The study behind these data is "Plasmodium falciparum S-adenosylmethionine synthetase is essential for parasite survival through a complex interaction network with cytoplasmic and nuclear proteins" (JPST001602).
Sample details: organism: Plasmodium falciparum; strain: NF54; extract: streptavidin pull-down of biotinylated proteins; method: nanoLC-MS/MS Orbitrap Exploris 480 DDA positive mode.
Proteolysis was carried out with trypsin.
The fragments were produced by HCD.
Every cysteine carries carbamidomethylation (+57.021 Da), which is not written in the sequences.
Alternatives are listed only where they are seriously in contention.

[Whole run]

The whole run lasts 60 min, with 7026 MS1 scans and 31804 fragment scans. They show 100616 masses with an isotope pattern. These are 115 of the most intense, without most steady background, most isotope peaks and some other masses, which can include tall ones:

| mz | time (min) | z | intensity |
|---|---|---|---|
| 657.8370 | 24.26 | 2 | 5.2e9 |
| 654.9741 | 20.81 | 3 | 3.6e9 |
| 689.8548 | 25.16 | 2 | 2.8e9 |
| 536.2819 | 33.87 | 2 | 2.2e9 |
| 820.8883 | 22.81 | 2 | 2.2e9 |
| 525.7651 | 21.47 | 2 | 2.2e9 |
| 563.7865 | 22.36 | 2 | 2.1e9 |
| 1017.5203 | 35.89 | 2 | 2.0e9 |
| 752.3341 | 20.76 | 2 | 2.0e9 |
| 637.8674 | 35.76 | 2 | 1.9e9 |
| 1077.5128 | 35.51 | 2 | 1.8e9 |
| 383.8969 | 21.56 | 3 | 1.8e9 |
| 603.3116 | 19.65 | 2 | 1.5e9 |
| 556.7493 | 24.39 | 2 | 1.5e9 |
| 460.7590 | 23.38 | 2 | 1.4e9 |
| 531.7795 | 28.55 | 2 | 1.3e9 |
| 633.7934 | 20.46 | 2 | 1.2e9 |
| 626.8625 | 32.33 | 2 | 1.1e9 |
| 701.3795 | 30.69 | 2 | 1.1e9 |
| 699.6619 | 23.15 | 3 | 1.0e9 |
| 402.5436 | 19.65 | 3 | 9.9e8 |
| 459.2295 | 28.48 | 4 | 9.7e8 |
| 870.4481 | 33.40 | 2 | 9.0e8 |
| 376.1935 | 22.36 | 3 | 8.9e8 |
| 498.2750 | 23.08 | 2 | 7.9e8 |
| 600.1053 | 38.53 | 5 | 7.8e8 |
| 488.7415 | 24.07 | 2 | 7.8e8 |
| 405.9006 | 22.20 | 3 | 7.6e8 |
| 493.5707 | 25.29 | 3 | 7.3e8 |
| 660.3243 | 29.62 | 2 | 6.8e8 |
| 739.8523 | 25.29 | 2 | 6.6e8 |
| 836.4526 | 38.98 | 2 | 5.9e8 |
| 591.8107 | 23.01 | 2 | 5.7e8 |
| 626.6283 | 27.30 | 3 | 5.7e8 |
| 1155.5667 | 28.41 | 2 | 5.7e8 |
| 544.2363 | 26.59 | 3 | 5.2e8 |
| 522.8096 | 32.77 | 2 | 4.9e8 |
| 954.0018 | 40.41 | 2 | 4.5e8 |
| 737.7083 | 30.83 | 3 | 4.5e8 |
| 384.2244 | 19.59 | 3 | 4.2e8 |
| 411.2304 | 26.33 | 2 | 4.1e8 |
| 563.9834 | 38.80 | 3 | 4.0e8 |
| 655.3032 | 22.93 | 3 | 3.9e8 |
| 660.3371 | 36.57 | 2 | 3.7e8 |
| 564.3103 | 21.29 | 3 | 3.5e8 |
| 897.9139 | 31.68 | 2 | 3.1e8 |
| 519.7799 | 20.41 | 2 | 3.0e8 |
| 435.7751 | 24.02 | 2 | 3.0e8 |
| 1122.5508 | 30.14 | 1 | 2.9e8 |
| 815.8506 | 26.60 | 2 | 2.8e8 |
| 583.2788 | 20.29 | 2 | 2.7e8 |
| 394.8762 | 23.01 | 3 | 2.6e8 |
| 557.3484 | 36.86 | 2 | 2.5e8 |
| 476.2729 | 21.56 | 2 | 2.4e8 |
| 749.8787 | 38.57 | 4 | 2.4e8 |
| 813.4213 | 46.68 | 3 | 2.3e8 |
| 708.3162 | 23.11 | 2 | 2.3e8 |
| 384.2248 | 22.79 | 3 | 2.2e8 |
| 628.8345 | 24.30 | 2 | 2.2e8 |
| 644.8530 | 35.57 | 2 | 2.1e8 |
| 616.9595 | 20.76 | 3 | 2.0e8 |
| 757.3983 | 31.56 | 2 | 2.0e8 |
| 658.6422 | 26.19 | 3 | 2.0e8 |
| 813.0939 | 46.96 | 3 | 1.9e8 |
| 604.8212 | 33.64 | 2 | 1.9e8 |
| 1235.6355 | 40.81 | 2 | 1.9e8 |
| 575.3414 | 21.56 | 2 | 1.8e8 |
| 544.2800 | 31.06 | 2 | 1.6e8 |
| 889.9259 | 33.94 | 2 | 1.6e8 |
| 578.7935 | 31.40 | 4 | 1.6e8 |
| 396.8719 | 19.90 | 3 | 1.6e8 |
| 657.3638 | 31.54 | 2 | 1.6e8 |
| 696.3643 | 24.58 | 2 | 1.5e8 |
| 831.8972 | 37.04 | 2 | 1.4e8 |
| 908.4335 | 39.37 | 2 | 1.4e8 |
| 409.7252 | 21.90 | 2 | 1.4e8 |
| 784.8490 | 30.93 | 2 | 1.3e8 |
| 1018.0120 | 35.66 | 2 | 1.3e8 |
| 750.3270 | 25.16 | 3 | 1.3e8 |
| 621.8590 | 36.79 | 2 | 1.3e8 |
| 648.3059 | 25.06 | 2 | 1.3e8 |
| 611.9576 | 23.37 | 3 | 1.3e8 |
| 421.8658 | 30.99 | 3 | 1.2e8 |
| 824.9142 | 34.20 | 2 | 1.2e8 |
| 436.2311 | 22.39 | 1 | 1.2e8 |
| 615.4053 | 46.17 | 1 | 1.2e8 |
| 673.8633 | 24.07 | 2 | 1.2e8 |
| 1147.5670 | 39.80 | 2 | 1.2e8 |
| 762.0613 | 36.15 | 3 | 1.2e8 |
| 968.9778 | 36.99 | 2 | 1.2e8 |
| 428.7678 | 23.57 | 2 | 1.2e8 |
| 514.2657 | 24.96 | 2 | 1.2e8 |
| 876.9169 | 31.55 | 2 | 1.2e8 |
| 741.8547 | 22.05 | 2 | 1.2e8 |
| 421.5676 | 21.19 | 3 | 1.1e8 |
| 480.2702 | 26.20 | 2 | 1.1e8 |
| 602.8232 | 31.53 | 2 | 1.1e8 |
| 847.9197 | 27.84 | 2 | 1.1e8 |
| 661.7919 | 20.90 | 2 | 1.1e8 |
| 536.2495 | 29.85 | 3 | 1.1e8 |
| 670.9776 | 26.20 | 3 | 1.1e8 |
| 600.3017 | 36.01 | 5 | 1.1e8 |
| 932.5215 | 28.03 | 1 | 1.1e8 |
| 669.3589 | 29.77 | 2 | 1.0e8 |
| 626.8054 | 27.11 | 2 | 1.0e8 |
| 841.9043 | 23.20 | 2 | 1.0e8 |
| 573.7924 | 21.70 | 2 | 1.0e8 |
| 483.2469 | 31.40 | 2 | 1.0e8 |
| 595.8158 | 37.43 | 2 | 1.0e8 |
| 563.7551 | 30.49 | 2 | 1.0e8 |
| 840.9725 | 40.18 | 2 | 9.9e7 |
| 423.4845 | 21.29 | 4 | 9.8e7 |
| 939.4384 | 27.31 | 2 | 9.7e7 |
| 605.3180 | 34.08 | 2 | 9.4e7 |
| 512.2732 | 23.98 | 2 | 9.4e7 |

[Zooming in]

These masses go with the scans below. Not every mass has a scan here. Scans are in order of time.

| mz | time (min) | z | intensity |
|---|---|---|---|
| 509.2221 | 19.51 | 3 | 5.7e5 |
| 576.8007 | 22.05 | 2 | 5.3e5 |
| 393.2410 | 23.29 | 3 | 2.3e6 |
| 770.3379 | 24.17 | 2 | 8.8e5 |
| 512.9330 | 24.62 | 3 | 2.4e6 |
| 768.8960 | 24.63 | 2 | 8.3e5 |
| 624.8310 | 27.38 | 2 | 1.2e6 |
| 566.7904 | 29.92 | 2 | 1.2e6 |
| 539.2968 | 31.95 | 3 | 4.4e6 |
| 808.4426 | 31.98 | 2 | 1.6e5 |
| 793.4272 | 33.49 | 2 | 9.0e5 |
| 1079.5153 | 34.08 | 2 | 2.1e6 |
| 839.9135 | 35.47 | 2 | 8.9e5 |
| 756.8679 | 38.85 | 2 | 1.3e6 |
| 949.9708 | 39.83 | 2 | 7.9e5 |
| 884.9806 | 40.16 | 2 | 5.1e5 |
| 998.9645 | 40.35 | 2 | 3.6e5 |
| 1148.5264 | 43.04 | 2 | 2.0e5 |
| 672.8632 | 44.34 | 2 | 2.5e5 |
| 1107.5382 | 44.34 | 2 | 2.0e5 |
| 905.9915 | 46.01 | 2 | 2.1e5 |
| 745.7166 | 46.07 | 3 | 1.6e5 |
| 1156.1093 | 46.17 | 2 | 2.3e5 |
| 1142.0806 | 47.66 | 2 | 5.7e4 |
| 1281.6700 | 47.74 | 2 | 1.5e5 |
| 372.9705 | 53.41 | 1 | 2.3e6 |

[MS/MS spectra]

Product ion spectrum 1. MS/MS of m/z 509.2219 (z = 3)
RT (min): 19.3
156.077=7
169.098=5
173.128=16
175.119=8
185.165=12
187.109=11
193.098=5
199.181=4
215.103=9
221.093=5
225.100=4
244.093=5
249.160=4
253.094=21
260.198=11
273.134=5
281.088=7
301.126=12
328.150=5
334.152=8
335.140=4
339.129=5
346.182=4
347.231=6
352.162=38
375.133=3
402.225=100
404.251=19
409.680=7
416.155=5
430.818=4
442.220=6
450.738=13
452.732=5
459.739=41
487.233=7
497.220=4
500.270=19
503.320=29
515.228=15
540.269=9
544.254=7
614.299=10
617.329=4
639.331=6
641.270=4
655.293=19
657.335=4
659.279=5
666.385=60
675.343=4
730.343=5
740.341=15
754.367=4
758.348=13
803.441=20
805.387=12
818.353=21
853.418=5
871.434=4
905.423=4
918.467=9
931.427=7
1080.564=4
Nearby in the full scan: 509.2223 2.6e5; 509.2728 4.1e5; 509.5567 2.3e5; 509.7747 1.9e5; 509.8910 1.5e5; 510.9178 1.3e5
Fragment matches: {"y1": 175.12, "y3": 346.18, "y5": 540.27, "y6": 655.29, "y6^2+": 328.15, "y7": 818.35, "y7^2+": 409.68, "y8": 931.43, "b2": 221.09, "b3": 335.14, "a2": 193.10}
Top candidate: YGNEMLYN[+0.9840]GHNGR
Reliability: very likely, 90%
Not ruled out: none in contention

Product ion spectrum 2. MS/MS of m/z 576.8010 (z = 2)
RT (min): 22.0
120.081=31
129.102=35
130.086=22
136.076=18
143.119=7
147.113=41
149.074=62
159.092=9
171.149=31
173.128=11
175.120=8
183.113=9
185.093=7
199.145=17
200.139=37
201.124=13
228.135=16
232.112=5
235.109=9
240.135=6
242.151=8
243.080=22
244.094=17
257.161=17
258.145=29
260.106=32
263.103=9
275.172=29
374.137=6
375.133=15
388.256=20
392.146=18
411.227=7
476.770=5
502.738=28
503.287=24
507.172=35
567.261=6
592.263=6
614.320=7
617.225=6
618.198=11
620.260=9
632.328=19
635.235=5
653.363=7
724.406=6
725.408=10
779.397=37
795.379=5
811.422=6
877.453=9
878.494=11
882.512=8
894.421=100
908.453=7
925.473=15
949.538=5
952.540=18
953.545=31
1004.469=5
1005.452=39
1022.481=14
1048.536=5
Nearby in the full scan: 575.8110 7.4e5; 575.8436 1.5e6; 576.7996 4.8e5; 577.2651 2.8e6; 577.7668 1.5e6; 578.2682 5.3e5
Fragment matches: {"y1": 147.11, "y3": 411.23, "y5": 653.36, "y6": 724.41, "y7": 811.42, "y8": 925.47, "b2": 228.14, "y1-18": 129.10, "y1-17": 130.09, "y8-17": 908.45, "a2": 200.14, "immonium Y": 136.08}
Top candidate: NLNSAIEYTK
Reliability: likely, 80%
Not ruled out: none in contention

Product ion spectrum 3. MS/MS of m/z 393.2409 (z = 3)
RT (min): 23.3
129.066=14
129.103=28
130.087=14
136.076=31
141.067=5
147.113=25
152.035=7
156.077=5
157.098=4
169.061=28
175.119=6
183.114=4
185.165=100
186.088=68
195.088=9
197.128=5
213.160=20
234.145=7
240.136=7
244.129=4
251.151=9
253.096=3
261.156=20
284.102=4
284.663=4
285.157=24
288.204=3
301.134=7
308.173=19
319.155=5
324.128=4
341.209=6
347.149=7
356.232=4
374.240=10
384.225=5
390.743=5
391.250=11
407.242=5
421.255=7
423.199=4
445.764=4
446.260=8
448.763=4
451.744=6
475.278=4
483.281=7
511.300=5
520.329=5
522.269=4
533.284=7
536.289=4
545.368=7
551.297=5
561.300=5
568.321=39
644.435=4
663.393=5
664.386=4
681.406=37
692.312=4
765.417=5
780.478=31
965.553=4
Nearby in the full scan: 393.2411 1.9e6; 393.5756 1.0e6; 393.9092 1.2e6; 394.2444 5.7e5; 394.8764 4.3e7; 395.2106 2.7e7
Fragment matches: {"y1": 147.11, "y2": 261.16, "y3": 374.24, "y4": 511.30, "y5": 568.32, "y5^2+": 284.66, "y6": 681.41, "y6^2+": 341.21, "y7": 780.48, "y7^2+": 390.74, "y9": 965.55, "y9^2+": 483.28, "b2": 213.16, "y1-18": 129.10, "y1-17": 130.09, "y2-17": 244.13, "y3-18": 356.23, "y5-17": 551.30, "y6-17": 664.39, "y8-17^2+": 446.26, "a2": 185.17, "internal VG": 157.10, "internal GQ": 186.09, "internal GH": 195.09, "internal HL": 251.15, "internal VGQ": 285.16, "internal IGH": 308.17, "internal VGQV": 384.23, "internal VIGH": 407.24, "internal IGHL": 421.26}
Top candidate: LVGQVIGHLNK
Reliability: near certain, 99%
Not ruled out: none in contention

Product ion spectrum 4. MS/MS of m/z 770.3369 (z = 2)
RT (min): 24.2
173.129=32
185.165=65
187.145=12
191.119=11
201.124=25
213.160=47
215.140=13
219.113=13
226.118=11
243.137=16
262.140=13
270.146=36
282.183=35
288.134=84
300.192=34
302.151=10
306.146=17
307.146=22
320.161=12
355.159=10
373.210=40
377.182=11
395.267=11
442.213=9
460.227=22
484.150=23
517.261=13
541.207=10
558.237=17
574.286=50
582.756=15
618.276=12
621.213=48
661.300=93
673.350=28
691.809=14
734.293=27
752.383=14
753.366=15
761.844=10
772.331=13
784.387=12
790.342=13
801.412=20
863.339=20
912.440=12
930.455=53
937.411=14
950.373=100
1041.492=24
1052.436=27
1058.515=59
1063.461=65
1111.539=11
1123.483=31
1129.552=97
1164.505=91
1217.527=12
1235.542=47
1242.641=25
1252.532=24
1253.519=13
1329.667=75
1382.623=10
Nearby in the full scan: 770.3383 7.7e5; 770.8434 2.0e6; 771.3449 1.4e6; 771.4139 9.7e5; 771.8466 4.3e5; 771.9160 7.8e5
Fragment matches: {"y2": 307.15, "y5": 661.30, "y6": 790.34, "y7": 937.41, "y8": 1052.44, "y9": 1123.48, "y10": 1252.53, "y6-18": 772.33, "b3-18": 270.15}
Top candidate: SSIEADFEPQECK
Reliability: very likely, 90%
Not ruled out: none in contention

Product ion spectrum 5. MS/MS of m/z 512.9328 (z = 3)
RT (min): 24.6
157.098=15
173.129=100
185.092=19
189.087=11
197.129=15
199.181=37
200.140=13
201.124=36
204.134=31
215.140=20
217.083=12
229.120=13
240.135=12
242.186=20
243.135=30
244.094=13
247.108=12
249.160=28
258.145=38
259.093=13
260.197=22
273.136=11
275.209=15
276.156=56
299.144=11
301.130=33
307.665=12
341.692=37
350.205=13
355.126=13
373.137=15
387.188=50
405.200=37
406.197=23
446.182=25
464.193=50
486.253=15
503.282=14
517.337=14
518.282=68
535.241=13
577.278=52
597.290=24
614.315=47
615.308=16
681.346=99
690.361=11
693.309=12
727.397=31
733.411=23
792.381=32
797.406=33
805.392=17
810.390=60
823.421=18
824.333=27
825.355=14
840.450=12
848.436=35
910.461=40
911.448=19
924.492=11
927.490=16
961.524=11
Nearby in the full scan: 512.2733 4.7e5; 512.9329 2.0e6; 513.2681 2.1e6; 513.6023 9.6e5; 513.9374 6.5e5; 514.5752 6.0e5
Fragment matches: {"y2": 276.16, "y3": 405.20, "y4": 518.28, "y5": 681.35, "y6": 810.39, "b2": 242.19, "b4": 486.25, "b5": 614.32, "b5^2+": 307.67, "b6": 727.40, "y2-18": 258.15, "y3-18": 387.19, "y6-18": 792.38, "b5-17": 597.29, "b5-17^2+": 299.14, "internal EDQ-18": 355.13, "internal EDQ": 373.14, "internal LEY": 406.20, "internal EYLE": 535.24}
Top candidate: LKEDQLEYLEEK
Reliability: near certain, 99%
Not ruled out: none in contention

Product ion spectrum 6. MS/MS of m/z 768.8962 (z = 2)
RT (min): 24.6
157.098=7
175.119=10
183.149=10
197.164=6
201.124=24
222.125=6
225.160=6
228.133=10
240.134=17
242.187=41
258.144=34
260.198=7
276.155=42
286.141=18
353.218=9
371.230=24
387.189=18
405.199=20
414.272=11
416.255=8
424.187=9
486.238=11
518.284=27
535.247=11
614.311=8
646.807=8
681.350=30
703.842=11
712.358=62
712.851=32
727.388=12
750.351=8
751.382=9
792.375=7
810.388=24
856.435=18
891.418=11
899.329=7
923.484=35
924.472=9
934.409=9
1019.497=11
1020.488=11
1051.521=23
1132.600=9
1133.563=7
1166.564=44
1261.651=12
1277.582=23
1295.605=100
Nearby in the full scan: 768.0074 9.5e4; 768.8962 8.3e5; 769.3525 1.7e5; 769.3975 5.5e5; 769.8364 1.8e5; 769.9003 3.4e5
Same neutral mass as scan 5, in a different charge state and at about the same time. Recurring here: scan 5's b2, b5, b6, y2, y3, y4, y5 and y6.
Fragment matches: {"y2": 276.16, "y3": 405.20, "y4": 518.28, "y5": 681.35, "y6": 810.39, "y7": 923.48, "y8": 1051.52, "y9": 1166.56, "y10": 1295.61, "y11^2+": 712.36, "b2": 242.19, "b3": 371.23, "b5": 614.31, "b6": 727.39, "b7": 856.44, "b8": 1019.50, "b9": 1132.60, "b10": 1261.65, "y2-18": 258.14, "y3-18": 387.19, "y6-18": 792.38, "y10-18": 1277.58, "y11-17^2+": 703.84, "b2-17": 225.16, "b3-18": 353.22}
Top candidate: LKEDQLEYLEEK
Reliability: near certain, 99%
Not ruled out: none in contention

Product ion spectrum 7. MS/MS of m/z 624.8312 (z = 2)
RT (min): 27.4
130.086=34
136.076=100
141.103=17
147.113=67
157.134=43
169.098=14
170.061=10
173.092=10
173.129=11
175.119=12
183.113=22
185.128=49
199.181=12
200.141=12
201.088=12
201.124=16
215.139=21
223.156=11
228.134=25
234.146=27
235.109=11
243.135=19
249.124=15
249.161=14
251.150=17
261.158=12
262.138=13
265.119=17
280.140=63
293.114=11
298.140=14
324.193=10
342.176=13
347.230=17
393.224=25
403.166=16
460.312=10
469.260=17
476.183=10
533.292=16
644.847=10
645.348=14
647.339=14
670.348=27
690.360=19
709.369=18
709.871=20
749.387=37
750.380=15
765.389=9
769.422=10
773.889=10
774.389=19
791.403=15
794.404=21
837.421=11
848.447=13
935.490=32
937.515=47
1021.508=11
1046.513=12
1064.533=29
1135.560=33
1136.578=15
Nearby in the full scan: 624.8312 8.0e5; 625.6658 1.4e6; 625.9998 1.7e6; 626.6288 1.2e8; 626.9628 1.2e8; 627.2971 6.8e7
Fragment matches: {"y1": 147.11, "y2": 234.15, "y3": 347.23, "y4": 460.31, "y6": 749.39, "y7": 848.45, "y8": 935.49, "y9": 1064.53, "y10": 1135.56, "b2": 185.13, "y1-17": 130.09, "y9-18": 1046.51, "a2": 157.13, "internal CEI": 403.17, "internal ESVC": 476.18}
Top candidate: IAESVCEIISK
Reliability: near certain, 99%
Not ruled out: none in contention

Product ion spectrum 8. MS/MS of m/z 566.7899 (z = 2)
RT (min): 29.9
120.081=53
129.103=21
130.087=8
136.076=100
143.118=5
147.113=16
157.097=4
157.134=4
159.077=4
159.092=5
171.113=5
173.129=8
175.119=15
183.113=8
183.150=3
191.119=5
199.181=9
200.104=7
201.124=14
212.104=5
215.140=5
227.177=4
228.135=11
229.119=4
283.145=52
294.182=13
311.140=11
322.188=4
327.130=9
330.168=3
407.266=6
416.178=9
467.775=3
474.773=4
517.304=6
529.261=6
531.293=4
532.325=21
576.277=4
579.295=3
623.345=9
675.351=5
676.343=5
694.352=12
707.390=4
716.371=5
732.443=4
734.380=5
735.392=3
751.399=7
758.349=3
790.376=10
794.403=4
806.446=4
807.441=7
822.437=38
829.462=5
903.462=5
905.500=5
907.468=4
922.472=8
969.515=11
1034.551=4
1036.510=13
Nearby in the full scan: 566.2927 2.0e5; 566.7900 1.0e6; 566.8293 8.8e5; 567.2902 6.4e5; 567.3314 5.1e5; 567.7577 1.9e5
Fragment matches: {"y1": 147.11, "y2": 294.18, "y3": 407.27, "y5": 623.35, "y6": 751.40, "y7": 822.44, "y8": 969.52, "b2": 311.14, "y1-18": 129.10, "y1-17": 130.09, "y6-17": 734.38, "a2": 283.15, "internal AQ": 200.10, "internal DI-28": 201.12, "internal DI": 229.12, "internal TDI": 330.17, "internal AQTD": 416.18, "immonium F": 120.08, "immonium Y": 136.08}
Top candidate: YFAQTDIFK
Reliability: near certain, 99%
Not ruled out: none in contention

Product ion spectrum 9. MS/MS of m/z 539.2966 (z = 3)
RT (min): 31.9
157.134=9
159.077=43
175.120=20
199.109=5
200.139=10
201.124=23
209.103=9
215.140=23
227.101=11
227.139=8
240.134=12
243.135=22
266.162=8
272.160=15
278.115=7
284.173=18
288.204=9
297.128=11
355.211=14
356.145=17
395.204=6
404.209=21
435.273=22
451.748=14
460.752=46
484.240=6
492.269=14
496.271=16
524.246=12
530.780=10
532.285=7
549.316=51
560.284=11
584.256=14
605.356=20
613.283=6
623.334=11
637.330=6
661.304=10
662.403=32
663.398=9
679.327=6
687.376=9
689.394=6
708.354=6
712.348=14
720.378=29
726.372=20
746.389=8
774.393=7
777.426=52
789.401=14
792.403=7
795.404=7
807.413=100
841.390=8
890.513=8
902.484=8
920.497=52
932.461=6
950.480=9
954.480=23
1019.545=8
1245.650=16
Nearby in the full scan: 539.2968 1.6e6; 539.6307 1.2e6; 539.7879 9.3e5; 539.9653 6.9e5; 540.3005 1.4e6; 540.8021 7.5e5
Fragment matches: {"y1": 175.12, "y2": 288.20, "y3": 435.27, "y4": 549.32, "y5": 662.40, "y6": 777.43, "y7": 890.51, "y8": 1019.55, "y10": 1245.65, "y10^2+": 623.33, "y11^2+": 687.38, "b2": 243.14, "b6": 726.37, "b8": 954.48, "y4-17": 532.29, "b6-18": 708.35, "a2": 215.14, "internal PEE": 356.15, "internal EKPE": 484.24, "internal PEEID": 584.26}
Top candidate: IEKPEEIDINFIR
Reliability: near certain, 99%
Not ruled out: none in contention

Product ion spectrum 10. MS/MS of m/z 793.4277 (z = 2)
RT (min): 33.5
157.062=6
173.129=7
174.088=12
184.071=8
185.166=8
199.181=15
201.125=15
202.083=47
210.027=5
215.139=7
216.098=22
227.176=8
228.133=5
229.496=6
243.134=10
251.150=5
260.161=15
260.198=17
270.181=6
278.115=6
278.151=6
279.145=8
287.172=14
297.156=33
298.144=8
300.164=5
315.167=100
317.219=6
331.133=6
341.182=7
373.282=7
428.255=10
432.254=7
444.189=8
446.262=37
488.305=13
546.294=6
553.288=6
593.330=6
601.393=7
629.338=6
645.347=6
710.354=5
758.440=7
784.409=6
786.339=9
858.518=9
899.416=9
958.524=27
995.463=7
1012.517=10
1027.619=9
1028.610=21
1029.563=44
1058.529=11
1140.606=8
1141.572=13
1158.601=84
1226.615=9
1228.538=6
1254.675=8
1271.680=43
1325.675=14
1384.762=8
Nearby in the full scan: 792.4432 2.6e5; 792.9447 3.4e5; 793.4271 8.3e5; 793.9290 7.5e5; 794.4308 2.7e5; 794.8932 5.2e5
Fragment matches: {"y2": 260.20, "y3": 373.28, "y4": 488.31, "y5": 601.39, "y8": 958.52, "y9": 1029.56, "y10": 1158.60, "y11": 1271.68, "y12": 1384.76, "b2": 202.08, "b3": 315.17, "b4": 428.26, "y10-17": 1141.57, "y11-17": 1254.68, "b2-18": 184.07, "b3-18": 297.16, "b3-17": 298.14, "a2": 174.09, "a3": 287.17, "internal SL-28": 173.13, "internal LI-28": 199.18, "internal SL": 201.13, "internal IE-28": 215.14, "internal LI": 227.18, "internal IE": 243.13}
Top candidate: NSLIEANNELDIIK
Reliability: near certain, 99%
Not ruled out: none in contention

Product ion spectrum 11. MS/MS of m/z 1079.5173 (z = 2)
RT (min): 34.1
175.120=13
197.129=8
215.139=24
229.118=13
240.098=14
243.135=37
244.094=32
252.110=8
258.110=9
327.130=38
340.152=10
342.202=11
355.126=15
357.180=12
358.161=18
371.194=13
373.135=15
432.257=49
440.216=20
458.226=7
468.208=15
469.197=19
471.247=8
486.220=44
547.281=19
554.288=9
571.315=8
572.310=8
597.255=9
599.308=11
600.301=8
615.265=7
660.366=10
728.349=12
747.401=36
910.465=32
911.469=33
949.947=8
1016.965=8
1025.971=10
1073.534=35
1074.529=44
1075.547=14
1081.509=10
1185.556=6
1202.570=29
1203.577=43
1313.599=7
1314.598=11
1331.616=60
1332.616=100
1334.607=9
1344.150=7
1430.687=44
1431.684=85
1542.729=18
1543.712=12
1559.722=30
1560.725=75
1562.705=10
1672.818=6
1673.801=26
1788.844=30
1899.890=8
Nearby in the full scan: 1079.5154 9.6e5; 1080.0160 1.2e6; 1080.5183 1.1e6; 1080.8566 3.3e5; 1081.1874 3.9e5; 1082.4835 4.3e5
Fragment matches: {"y1": 175.12, "y4": 432.26, "y5": 547.28, "y6": 660.37, "y7": 747.40, "y8": 910.47, "y9": 1073.53, "y10": 1202.57, "y11": 1331.62, "y12": 1430.69, "y13": 1559.72, "y14": 1672.82, "b2": 243.14, "b3": 371.19, "b4": 486.22, "b5": 599.31, "b6": 728.35, "y10-17": 1185.56, "y11-18": 1313.60, "y11-17": 1314.60, "y16-17^2+": 949.95, "b4-18": 468.21, "b4-17": 469.20, "a2": 215.14, "a4": 458.23, "a5": 571.32, "internal DL": 229.12, "internal EQ-18": 240.10, "internal QD": 244.09, "internal EQ": 258.11, "internal DLE-18": 340.15, "internal LEV": 342.20, "internal EQD-18": 355.13, "internal QDL": 357.18, "internal DLE": 358.16, "internal EQD": 373.14, "internal LEVE": 471.25, "y8 isotope": 911.47, "y9 isotope": 1074.53}
Top candidate: LEQDLEVEEYYSLDSGLR
Reliability: near certain, 99%
Not ruled out: none in contention

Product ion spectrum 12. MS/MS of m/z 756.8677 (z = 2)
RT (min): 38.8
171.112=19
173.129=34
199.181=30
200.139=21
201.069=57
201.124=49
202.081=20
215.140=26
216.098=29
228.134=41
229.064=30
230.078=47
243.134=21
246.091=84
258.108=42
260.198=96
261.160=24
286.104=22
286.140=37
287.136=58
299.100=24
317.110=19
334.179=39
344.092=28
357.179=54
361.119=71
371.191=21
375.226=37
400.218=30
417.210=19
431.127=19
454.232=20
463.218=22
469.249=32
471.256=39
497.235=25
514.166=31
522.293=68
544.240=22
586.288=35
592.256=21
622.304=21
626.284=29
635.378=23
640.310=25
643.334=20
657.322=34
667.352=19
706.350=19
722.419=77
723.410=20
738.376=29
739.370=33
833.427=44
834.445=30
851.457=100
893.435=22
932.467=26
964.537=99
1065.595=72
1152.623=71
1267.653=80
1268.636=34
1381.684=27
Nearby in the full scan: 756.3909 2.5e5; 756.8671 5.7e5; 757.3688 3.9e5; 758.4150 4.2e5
Fragment matches: {"y2": 260.20, "y3": 375.23, "y4": 522.29, "y5": 635.38, "y6": 722.42, "y7": 851.46, "y8": 964.54, "y9": 1065.60, "y10": 1152.62, "y11": 1267.65, "y12": 1381.68, "b2": 246.09, "b3": 361.12, "b2-17": 229.06, "b3-17": 344.09, "b4-17": 431.13, "internal SI-28": 173.13, "internal SI": 201.12, "internal ND-28": 202.08, "internal TI": 215.14, "internal ND": 230.08, "internal IE": 243.13, "internal IF": 261.16, "internal NDS-18": 299.10, "internal NDS": 317.11, "internal SIFD": 463.22}
Top candidate: MNDSTIESIFDIK
Reliability: near certain, 99%
Not ruled out: none in contention

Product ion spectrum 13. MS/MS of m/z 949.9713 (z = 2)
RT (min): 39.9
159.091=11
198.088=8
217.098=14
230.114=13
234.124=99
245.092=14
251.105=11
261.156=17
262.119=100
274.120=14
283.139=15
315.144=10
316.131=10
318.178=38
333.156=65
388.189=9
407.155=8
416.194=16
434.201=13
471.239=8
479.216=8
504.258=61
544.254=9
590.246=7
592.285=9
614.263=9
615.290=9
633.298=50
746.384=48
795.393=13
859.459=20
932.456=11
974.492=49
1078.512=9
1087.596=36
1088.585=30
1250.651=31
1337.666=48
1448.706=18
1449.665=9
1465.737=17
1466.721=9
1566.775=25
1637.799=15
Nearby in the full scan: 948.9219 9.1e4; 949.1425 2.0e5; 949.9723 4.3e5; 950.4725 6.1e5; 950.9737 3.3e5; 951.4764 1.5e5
Fragment matches: {"y2": 261.16, "y3": 318.18, "y4": 504.26, "y5": 633.30, "y6": 746.38, "y7": 859.46, "y8": 974.49, "y9": 1087.60, "y10": 1250.65, "y11": 1337.67, "y12": 1465.74, "y13": 1566.78, "y14": 1637.80, "b2": 262.12, "b3": 333.16, "b4": 434.20, "y5-18": 615.29, "y12-17": 1448.71, "b2-17": 245.09, "b3-18": 315.14, "b3-17": 316.13, "b4-18": 416.19, "b5-18": 544.25, "a2": 234.12, "internal TQ": 230.11, "internal SY": 251.11, "internal SYID": 479.22, "immonium W": 159.09}
Top candidate: NFATQSYIDIIEWGNK
Reliability: near certain, 99%
Not ruled out: none in contention

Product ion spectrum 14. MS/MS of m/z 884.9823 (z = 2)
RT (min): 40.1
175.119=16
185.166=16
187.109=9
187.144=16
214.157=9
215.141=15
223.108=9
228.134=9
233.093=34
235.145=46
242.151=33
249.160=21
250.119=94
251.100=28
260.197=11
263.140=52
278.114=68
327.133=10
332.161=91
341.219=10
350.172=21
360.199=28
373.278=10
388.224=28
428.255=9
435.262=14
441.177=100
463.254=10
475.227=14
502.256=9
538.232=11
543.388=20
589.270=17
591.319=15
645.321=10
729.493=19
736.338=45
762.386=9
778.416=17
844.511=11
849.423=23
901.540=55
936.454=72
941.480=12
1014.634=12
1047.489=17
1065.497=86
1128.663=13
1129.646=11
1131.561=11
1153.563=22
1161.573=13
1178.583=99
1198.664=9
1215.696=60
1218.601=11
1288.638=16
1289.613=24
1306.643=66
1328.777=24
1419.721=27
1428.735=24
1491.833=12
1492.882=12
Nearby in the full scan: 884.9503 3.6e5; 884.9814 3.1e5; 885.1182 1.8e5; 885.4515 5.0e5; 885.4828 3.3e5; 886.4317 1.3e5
Fragment matches: {"y2": 260.20, "y3": 373.28, "y5": 543.39, "y7": 729.49, "y8": 844.51, "y9": 901.54, "y10": 1014.63, "y11": 1128.66, "y12": 1215.70, "y13": 1328.78, "y14": 1491.83, "b2": 278.11, "b3": 441.18, "y12-17": 1198.66, "a2": 250.12}
Top candidate: NYYISNIGDSVGLLIK
Reliability: near certain, 99%
Not ruled out: none in contention

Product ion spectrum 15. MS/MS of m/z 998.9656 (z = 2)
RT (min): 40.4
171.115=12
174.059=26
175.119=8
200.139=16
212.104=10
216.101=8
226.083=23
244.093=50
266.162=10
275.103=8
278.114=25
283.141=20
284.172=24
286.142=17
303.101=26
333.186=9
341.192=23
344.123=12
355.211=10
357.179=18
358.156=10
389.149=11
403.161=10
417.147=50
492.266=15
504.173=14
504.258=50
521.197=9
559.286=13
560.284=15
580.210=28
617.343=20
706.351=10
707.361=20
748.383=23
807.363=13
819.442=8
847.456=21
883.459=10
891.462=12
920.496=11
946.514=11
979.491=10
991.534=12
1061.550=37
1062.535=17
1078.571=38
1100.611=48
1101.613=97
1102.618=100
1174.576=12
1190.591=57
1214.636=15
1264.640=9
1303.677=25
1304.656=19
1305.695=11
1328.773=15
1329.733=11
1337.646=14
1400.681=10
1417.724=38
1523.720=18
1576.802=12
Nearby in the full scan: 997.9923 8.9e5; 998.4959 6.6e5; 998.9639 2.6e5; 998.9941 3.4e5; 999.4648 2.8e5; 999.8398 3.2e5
Fragment matches: {"y2": 284.17, "y3": 341.19, "y4": 504.26, "y5": 617.34, "y6": 748.38, "y7": 847.46, "y8": 946.51, "y9": 1061.55, "y10": 1190.59, "y11": 1303.68, "y12": 1417.72, "b1": 174.06, "b2": 303.10, "b3": 417.15, "b4": 580.21, "y2-18": 266.16, "y12-17": 1400.68, "a2": 275.10, "a3": 389.15, "internal NIE": 357.18, "internal ENYN": 521.20}
Top candidate: [+42.0106]-MENYNIEDVVMIYGHK
Reliability: near certain, 99%
Not ruled out: none in contention
Probably mixed in: EYQDMNIPLAIFPEGTR (2+, m/z 997.49): y1 175.12, y3 333.19, y5 559.29, y6 706.35, y7 819.44, y10 1100.61

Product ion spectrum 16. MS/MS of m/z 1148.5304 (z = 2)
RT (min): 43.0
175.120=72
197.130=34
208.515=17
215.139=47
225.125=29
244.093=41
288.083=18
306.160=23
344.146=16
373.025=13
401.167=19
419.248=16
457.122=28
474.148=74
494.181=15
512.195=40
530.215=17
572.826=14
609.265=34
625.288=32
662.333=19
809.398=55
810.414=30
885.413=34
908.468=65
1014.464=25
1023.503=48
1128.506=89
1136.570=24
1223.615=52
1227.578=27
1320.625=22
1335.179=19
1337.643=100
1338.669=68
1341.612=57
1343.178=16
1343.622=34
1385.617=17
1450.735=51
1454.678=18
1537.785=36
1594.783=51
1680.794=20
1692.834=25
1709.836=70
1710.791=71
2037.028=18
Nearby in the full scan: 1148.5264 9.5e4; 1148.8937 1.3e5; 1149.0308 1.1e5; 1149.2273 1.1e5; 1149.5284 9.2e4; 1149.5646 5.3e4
Fragment matches: {"y1": 175.12, "y2": 306.16, "y3": 419.25, "y5": 662.33, "y6": 809.40, "y7": 908.47, "y8": 1023.50, "y9": 1136.57, "y10": 1223.62, "y11": 1337.64, "y12": 1450.74, "y13": 1537.79, "y14": 1594.78, "y15": 1709.84, "b2": 244.09, "b4": 474.15, "y11-17": 1320.63, "b4-17": 457.12, "internal DDI": 344.15, "internal DIDG": 401.17}
Top candidate: NEDDIDGSINSLDVFNEIMR
Reliability: near certain, 99%
Not ruled out: none in contention

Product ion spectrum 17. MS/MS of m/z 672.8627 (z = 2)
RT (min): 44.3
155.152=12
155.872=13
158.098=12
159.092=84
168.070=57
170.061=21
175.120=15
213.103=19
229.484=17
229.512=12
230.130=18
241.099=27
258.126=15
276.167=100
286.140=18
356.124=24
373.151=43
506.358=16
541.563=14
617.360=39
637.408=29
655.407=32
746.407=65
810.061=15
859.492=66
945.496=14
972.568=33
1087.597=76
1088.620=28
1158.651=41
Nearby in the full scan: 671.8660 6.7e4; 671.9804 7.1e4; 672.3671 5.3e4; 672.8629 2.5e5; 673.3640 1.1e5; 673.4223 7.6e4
Fragment matches: {"y1": 175.12, "y2": 276.17, "y5": 617.36, "y6": 746.41, "y7": 859.49, "y8": 972.57, "y9": 1087.60, "y10": 1158.65, "b2": 258.13, "b3": 373.15, "a2": 230.13, "immonium W": 159.09}
Top candidate: WADLLELIDTR
Reliability: near certain, 99%
Not ruled out: none in contention

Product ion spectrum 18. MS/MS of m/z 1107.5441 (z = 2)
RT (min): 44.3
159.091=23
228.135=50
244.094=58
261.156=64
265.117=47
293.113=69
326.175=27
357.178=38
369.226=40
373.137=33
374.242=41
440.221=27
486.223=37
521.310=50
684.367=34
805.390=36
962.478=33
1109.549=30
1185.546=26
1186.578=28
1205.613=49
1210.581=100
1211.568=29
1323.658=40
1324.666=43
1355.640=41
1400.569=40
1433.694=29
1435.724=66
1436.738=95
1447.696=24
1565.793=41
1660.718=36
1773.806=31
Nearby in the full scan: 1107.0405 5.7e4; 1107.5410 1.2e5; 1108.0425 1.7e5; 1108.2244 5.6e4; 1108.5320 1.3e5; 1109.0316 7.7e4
Fragment matches: {"y2": 261.16, "y3": 374.24, "y4": 521.31, "y5": 684.37, "y7": 962.48, "y8": 1109.55, "y9": 1210.58, "y10": 1323.66, "y11": 1436.74, "y12": 1565.79, "b2": 293.11, "a2": 265.12, "internal IN": 228.14, "internal NE": 244.09, "internal INE": 357.18, "internal NEE": 373.14, "internal INEE": 486.22, "y10 isotope": 1324.67}
Top candidate: EYINEELITFDYYFINK
Reliability: near certain, 99%
Not ruled out: none in contention

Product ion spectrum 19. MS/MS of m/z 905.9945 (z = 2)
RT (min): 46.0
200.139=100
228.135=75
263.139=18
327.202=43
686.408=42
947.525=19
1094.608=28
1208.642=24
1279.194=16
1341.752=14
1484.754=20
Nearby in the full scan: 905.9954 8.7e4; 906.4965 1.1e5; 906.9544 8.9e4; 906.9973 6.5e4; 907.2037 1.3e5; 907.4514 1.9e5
Fragment matches: {"y6": 686.41, "y8": 947.53, "y9": 1094.61, "y10": 1208.64, "y12": 1484.75, "b2": 228.14, "b3": 327.20, "a2": 200.14, "internal VY": 263.14}
Top candidate: NIVYLNFFNPLLSEK
Reliability: very likely, 90%
Not ruled out: none in contention

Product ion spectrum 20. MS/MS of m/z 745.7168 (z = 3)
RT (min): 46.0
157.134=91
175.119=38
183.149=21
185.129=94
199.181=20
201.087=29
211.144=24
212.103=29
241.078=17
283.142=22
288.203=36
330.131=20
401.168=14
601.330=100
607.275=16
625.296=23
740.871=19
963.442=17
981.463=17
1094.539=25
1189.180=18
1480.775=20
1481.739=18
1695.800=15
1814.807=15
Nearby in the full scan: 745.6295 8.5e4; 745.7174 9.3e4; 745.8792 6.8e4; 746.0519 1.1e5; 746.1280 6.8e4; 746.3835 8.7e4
Fragment matches: -
Top candidate: not identified

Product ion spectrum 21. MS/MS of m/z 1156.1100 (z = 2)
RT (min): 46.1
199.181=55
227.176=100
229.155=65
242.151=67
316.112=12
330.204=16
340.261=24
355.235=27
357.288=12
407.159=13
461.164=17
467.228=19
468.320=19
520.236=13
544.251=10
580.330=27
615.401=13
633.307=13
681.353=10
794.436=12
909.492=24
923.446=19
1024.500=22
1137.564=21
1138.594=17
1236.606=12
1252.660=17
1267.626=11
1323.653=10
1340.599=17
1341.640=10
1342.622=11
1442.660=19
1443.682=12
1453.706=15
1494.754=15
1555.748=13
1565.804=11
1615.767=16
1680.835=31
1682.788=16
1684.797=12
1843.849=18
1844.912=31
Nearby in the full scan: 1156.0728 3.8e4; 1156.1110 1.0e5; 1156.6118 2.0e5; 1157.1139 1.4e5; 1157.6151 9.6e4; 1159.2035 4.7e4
Fragment matches: {"y2": 229.16, "y3": 330.20, "y8": 909.49, "y11": 1252.66, "y13": 1494.75, "y14": 1565.80, "y15": 1680.84, "b2": 227.18, "b3": 340.26, "b4": 468.32, "a2": 199.18, "internal DAE": 316.11, "internal LLQ": 355.24, "internal QYD": 407.16, "internal TLDH": 467.23}
Top candidate: LLLQYDAEIDDITLDHLTPL
Reliability: near certain, 99%
Not ruled out: none in contention

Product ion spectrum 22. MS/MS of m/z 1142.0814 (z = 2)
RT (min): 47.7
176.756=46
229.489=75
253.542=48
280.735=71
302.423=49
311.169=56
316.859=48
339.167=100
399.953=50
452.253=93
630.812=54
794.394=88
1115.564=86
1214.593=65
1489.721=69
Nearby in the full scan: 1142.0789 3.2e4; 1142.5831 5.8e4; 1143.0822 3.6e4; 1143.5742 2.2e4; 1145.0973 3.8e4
Fragment matches: {"y10": 1115.56, "y13": 1489.72, "b3": 339.17, "b4": 452.25, "b7": 794.39, "a3": 311.17}
Top candidate: [-17.0265]-QNILENVFQVGMHDISVQTK
Reliability: toss-up, 60%
Not ruled out: none in contention

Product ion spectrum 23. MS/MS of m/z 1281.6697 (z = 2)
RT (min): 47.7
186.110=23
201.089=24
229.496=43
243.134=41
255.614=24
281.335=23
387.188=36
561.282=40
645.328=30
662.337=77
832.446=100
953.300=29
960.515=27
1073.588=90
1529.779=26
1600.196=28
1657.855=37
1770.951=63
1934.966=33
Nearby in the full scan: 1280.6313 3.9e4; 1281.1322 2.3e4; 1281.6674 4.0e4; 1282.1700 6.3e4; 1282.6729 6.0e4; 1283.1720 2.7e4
Fragment matches: {"y5": 561.28, "y6": 662.34, "y8": 832.45, "y9": 960.52, "y10": 1073.59, "y15": 1657.86, "y16": 1770.95, "b2": 243.13, "internal AE": 201.09, "internal ESVA": 387.19}
Top candidate: LESVAEYIENDLILQGITGIEDK
Reliability: very likely, 90%
Not ruled out: none in contention

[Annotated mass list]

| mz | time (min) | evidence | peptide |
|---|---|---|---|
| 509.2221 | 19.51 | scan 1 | YGNEMLYN[+0.9840]GHNGR |
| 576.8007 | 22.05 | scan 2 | NLNSAIEYTK (uncertain) |
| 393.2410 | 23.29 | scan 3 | LVGQVIGHLNK |
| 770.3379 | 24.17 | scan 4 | SSIEADFEPQECK |
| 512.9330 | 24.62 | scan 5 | LKEDQLEYLEEK |
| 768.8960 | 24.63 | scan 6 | LKEDQLEYLEEK |
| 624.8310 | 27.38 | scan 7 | IAESVCEIISK |
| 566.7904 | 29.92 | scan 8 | YFAQTDIFK |
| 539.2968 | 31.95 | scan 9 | IEKPEEIDINFIR |
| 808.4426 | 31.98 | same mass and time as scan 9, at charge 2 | IEKPEEIDINFIR |
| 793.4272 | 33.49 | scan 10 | NSLIEANNELDIIK |
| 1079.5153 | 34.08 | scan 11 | LEQDLEVEEYYSLDSGLR |
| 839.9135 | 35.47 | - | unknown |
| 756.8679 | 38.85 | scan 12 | MNDSTIESIFDIK |
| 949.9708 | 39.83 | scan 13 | NFATQSYIDIIEWGNK |
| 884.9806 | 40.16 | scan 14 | NYYISNIGDSVGLLIK |
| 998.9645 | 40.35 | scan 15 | [+42.0106]-MENYNIEDVVMIYGHK |
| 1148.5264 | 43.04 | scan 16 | NEDDIDGSINSLDVFNEIMR |
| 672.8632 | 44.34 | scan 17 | WADLLELIDTR |
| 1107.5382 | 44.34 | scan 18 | EYINEELITFDYYFINK |
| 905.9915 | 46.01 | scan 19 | NIVYLNFFNPLLSEK |
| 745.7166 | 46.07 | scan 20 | unknown |
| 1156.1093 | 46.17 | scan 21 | LLLQYDAEIDDITLDHLTPL |
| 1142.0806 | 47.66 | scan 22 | [-17.0265]-QNILENVFQVGMHDISVQTK (uncertain) |
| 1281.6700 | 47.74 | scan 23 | LESVAEYIENDLILQGITGIEDK |
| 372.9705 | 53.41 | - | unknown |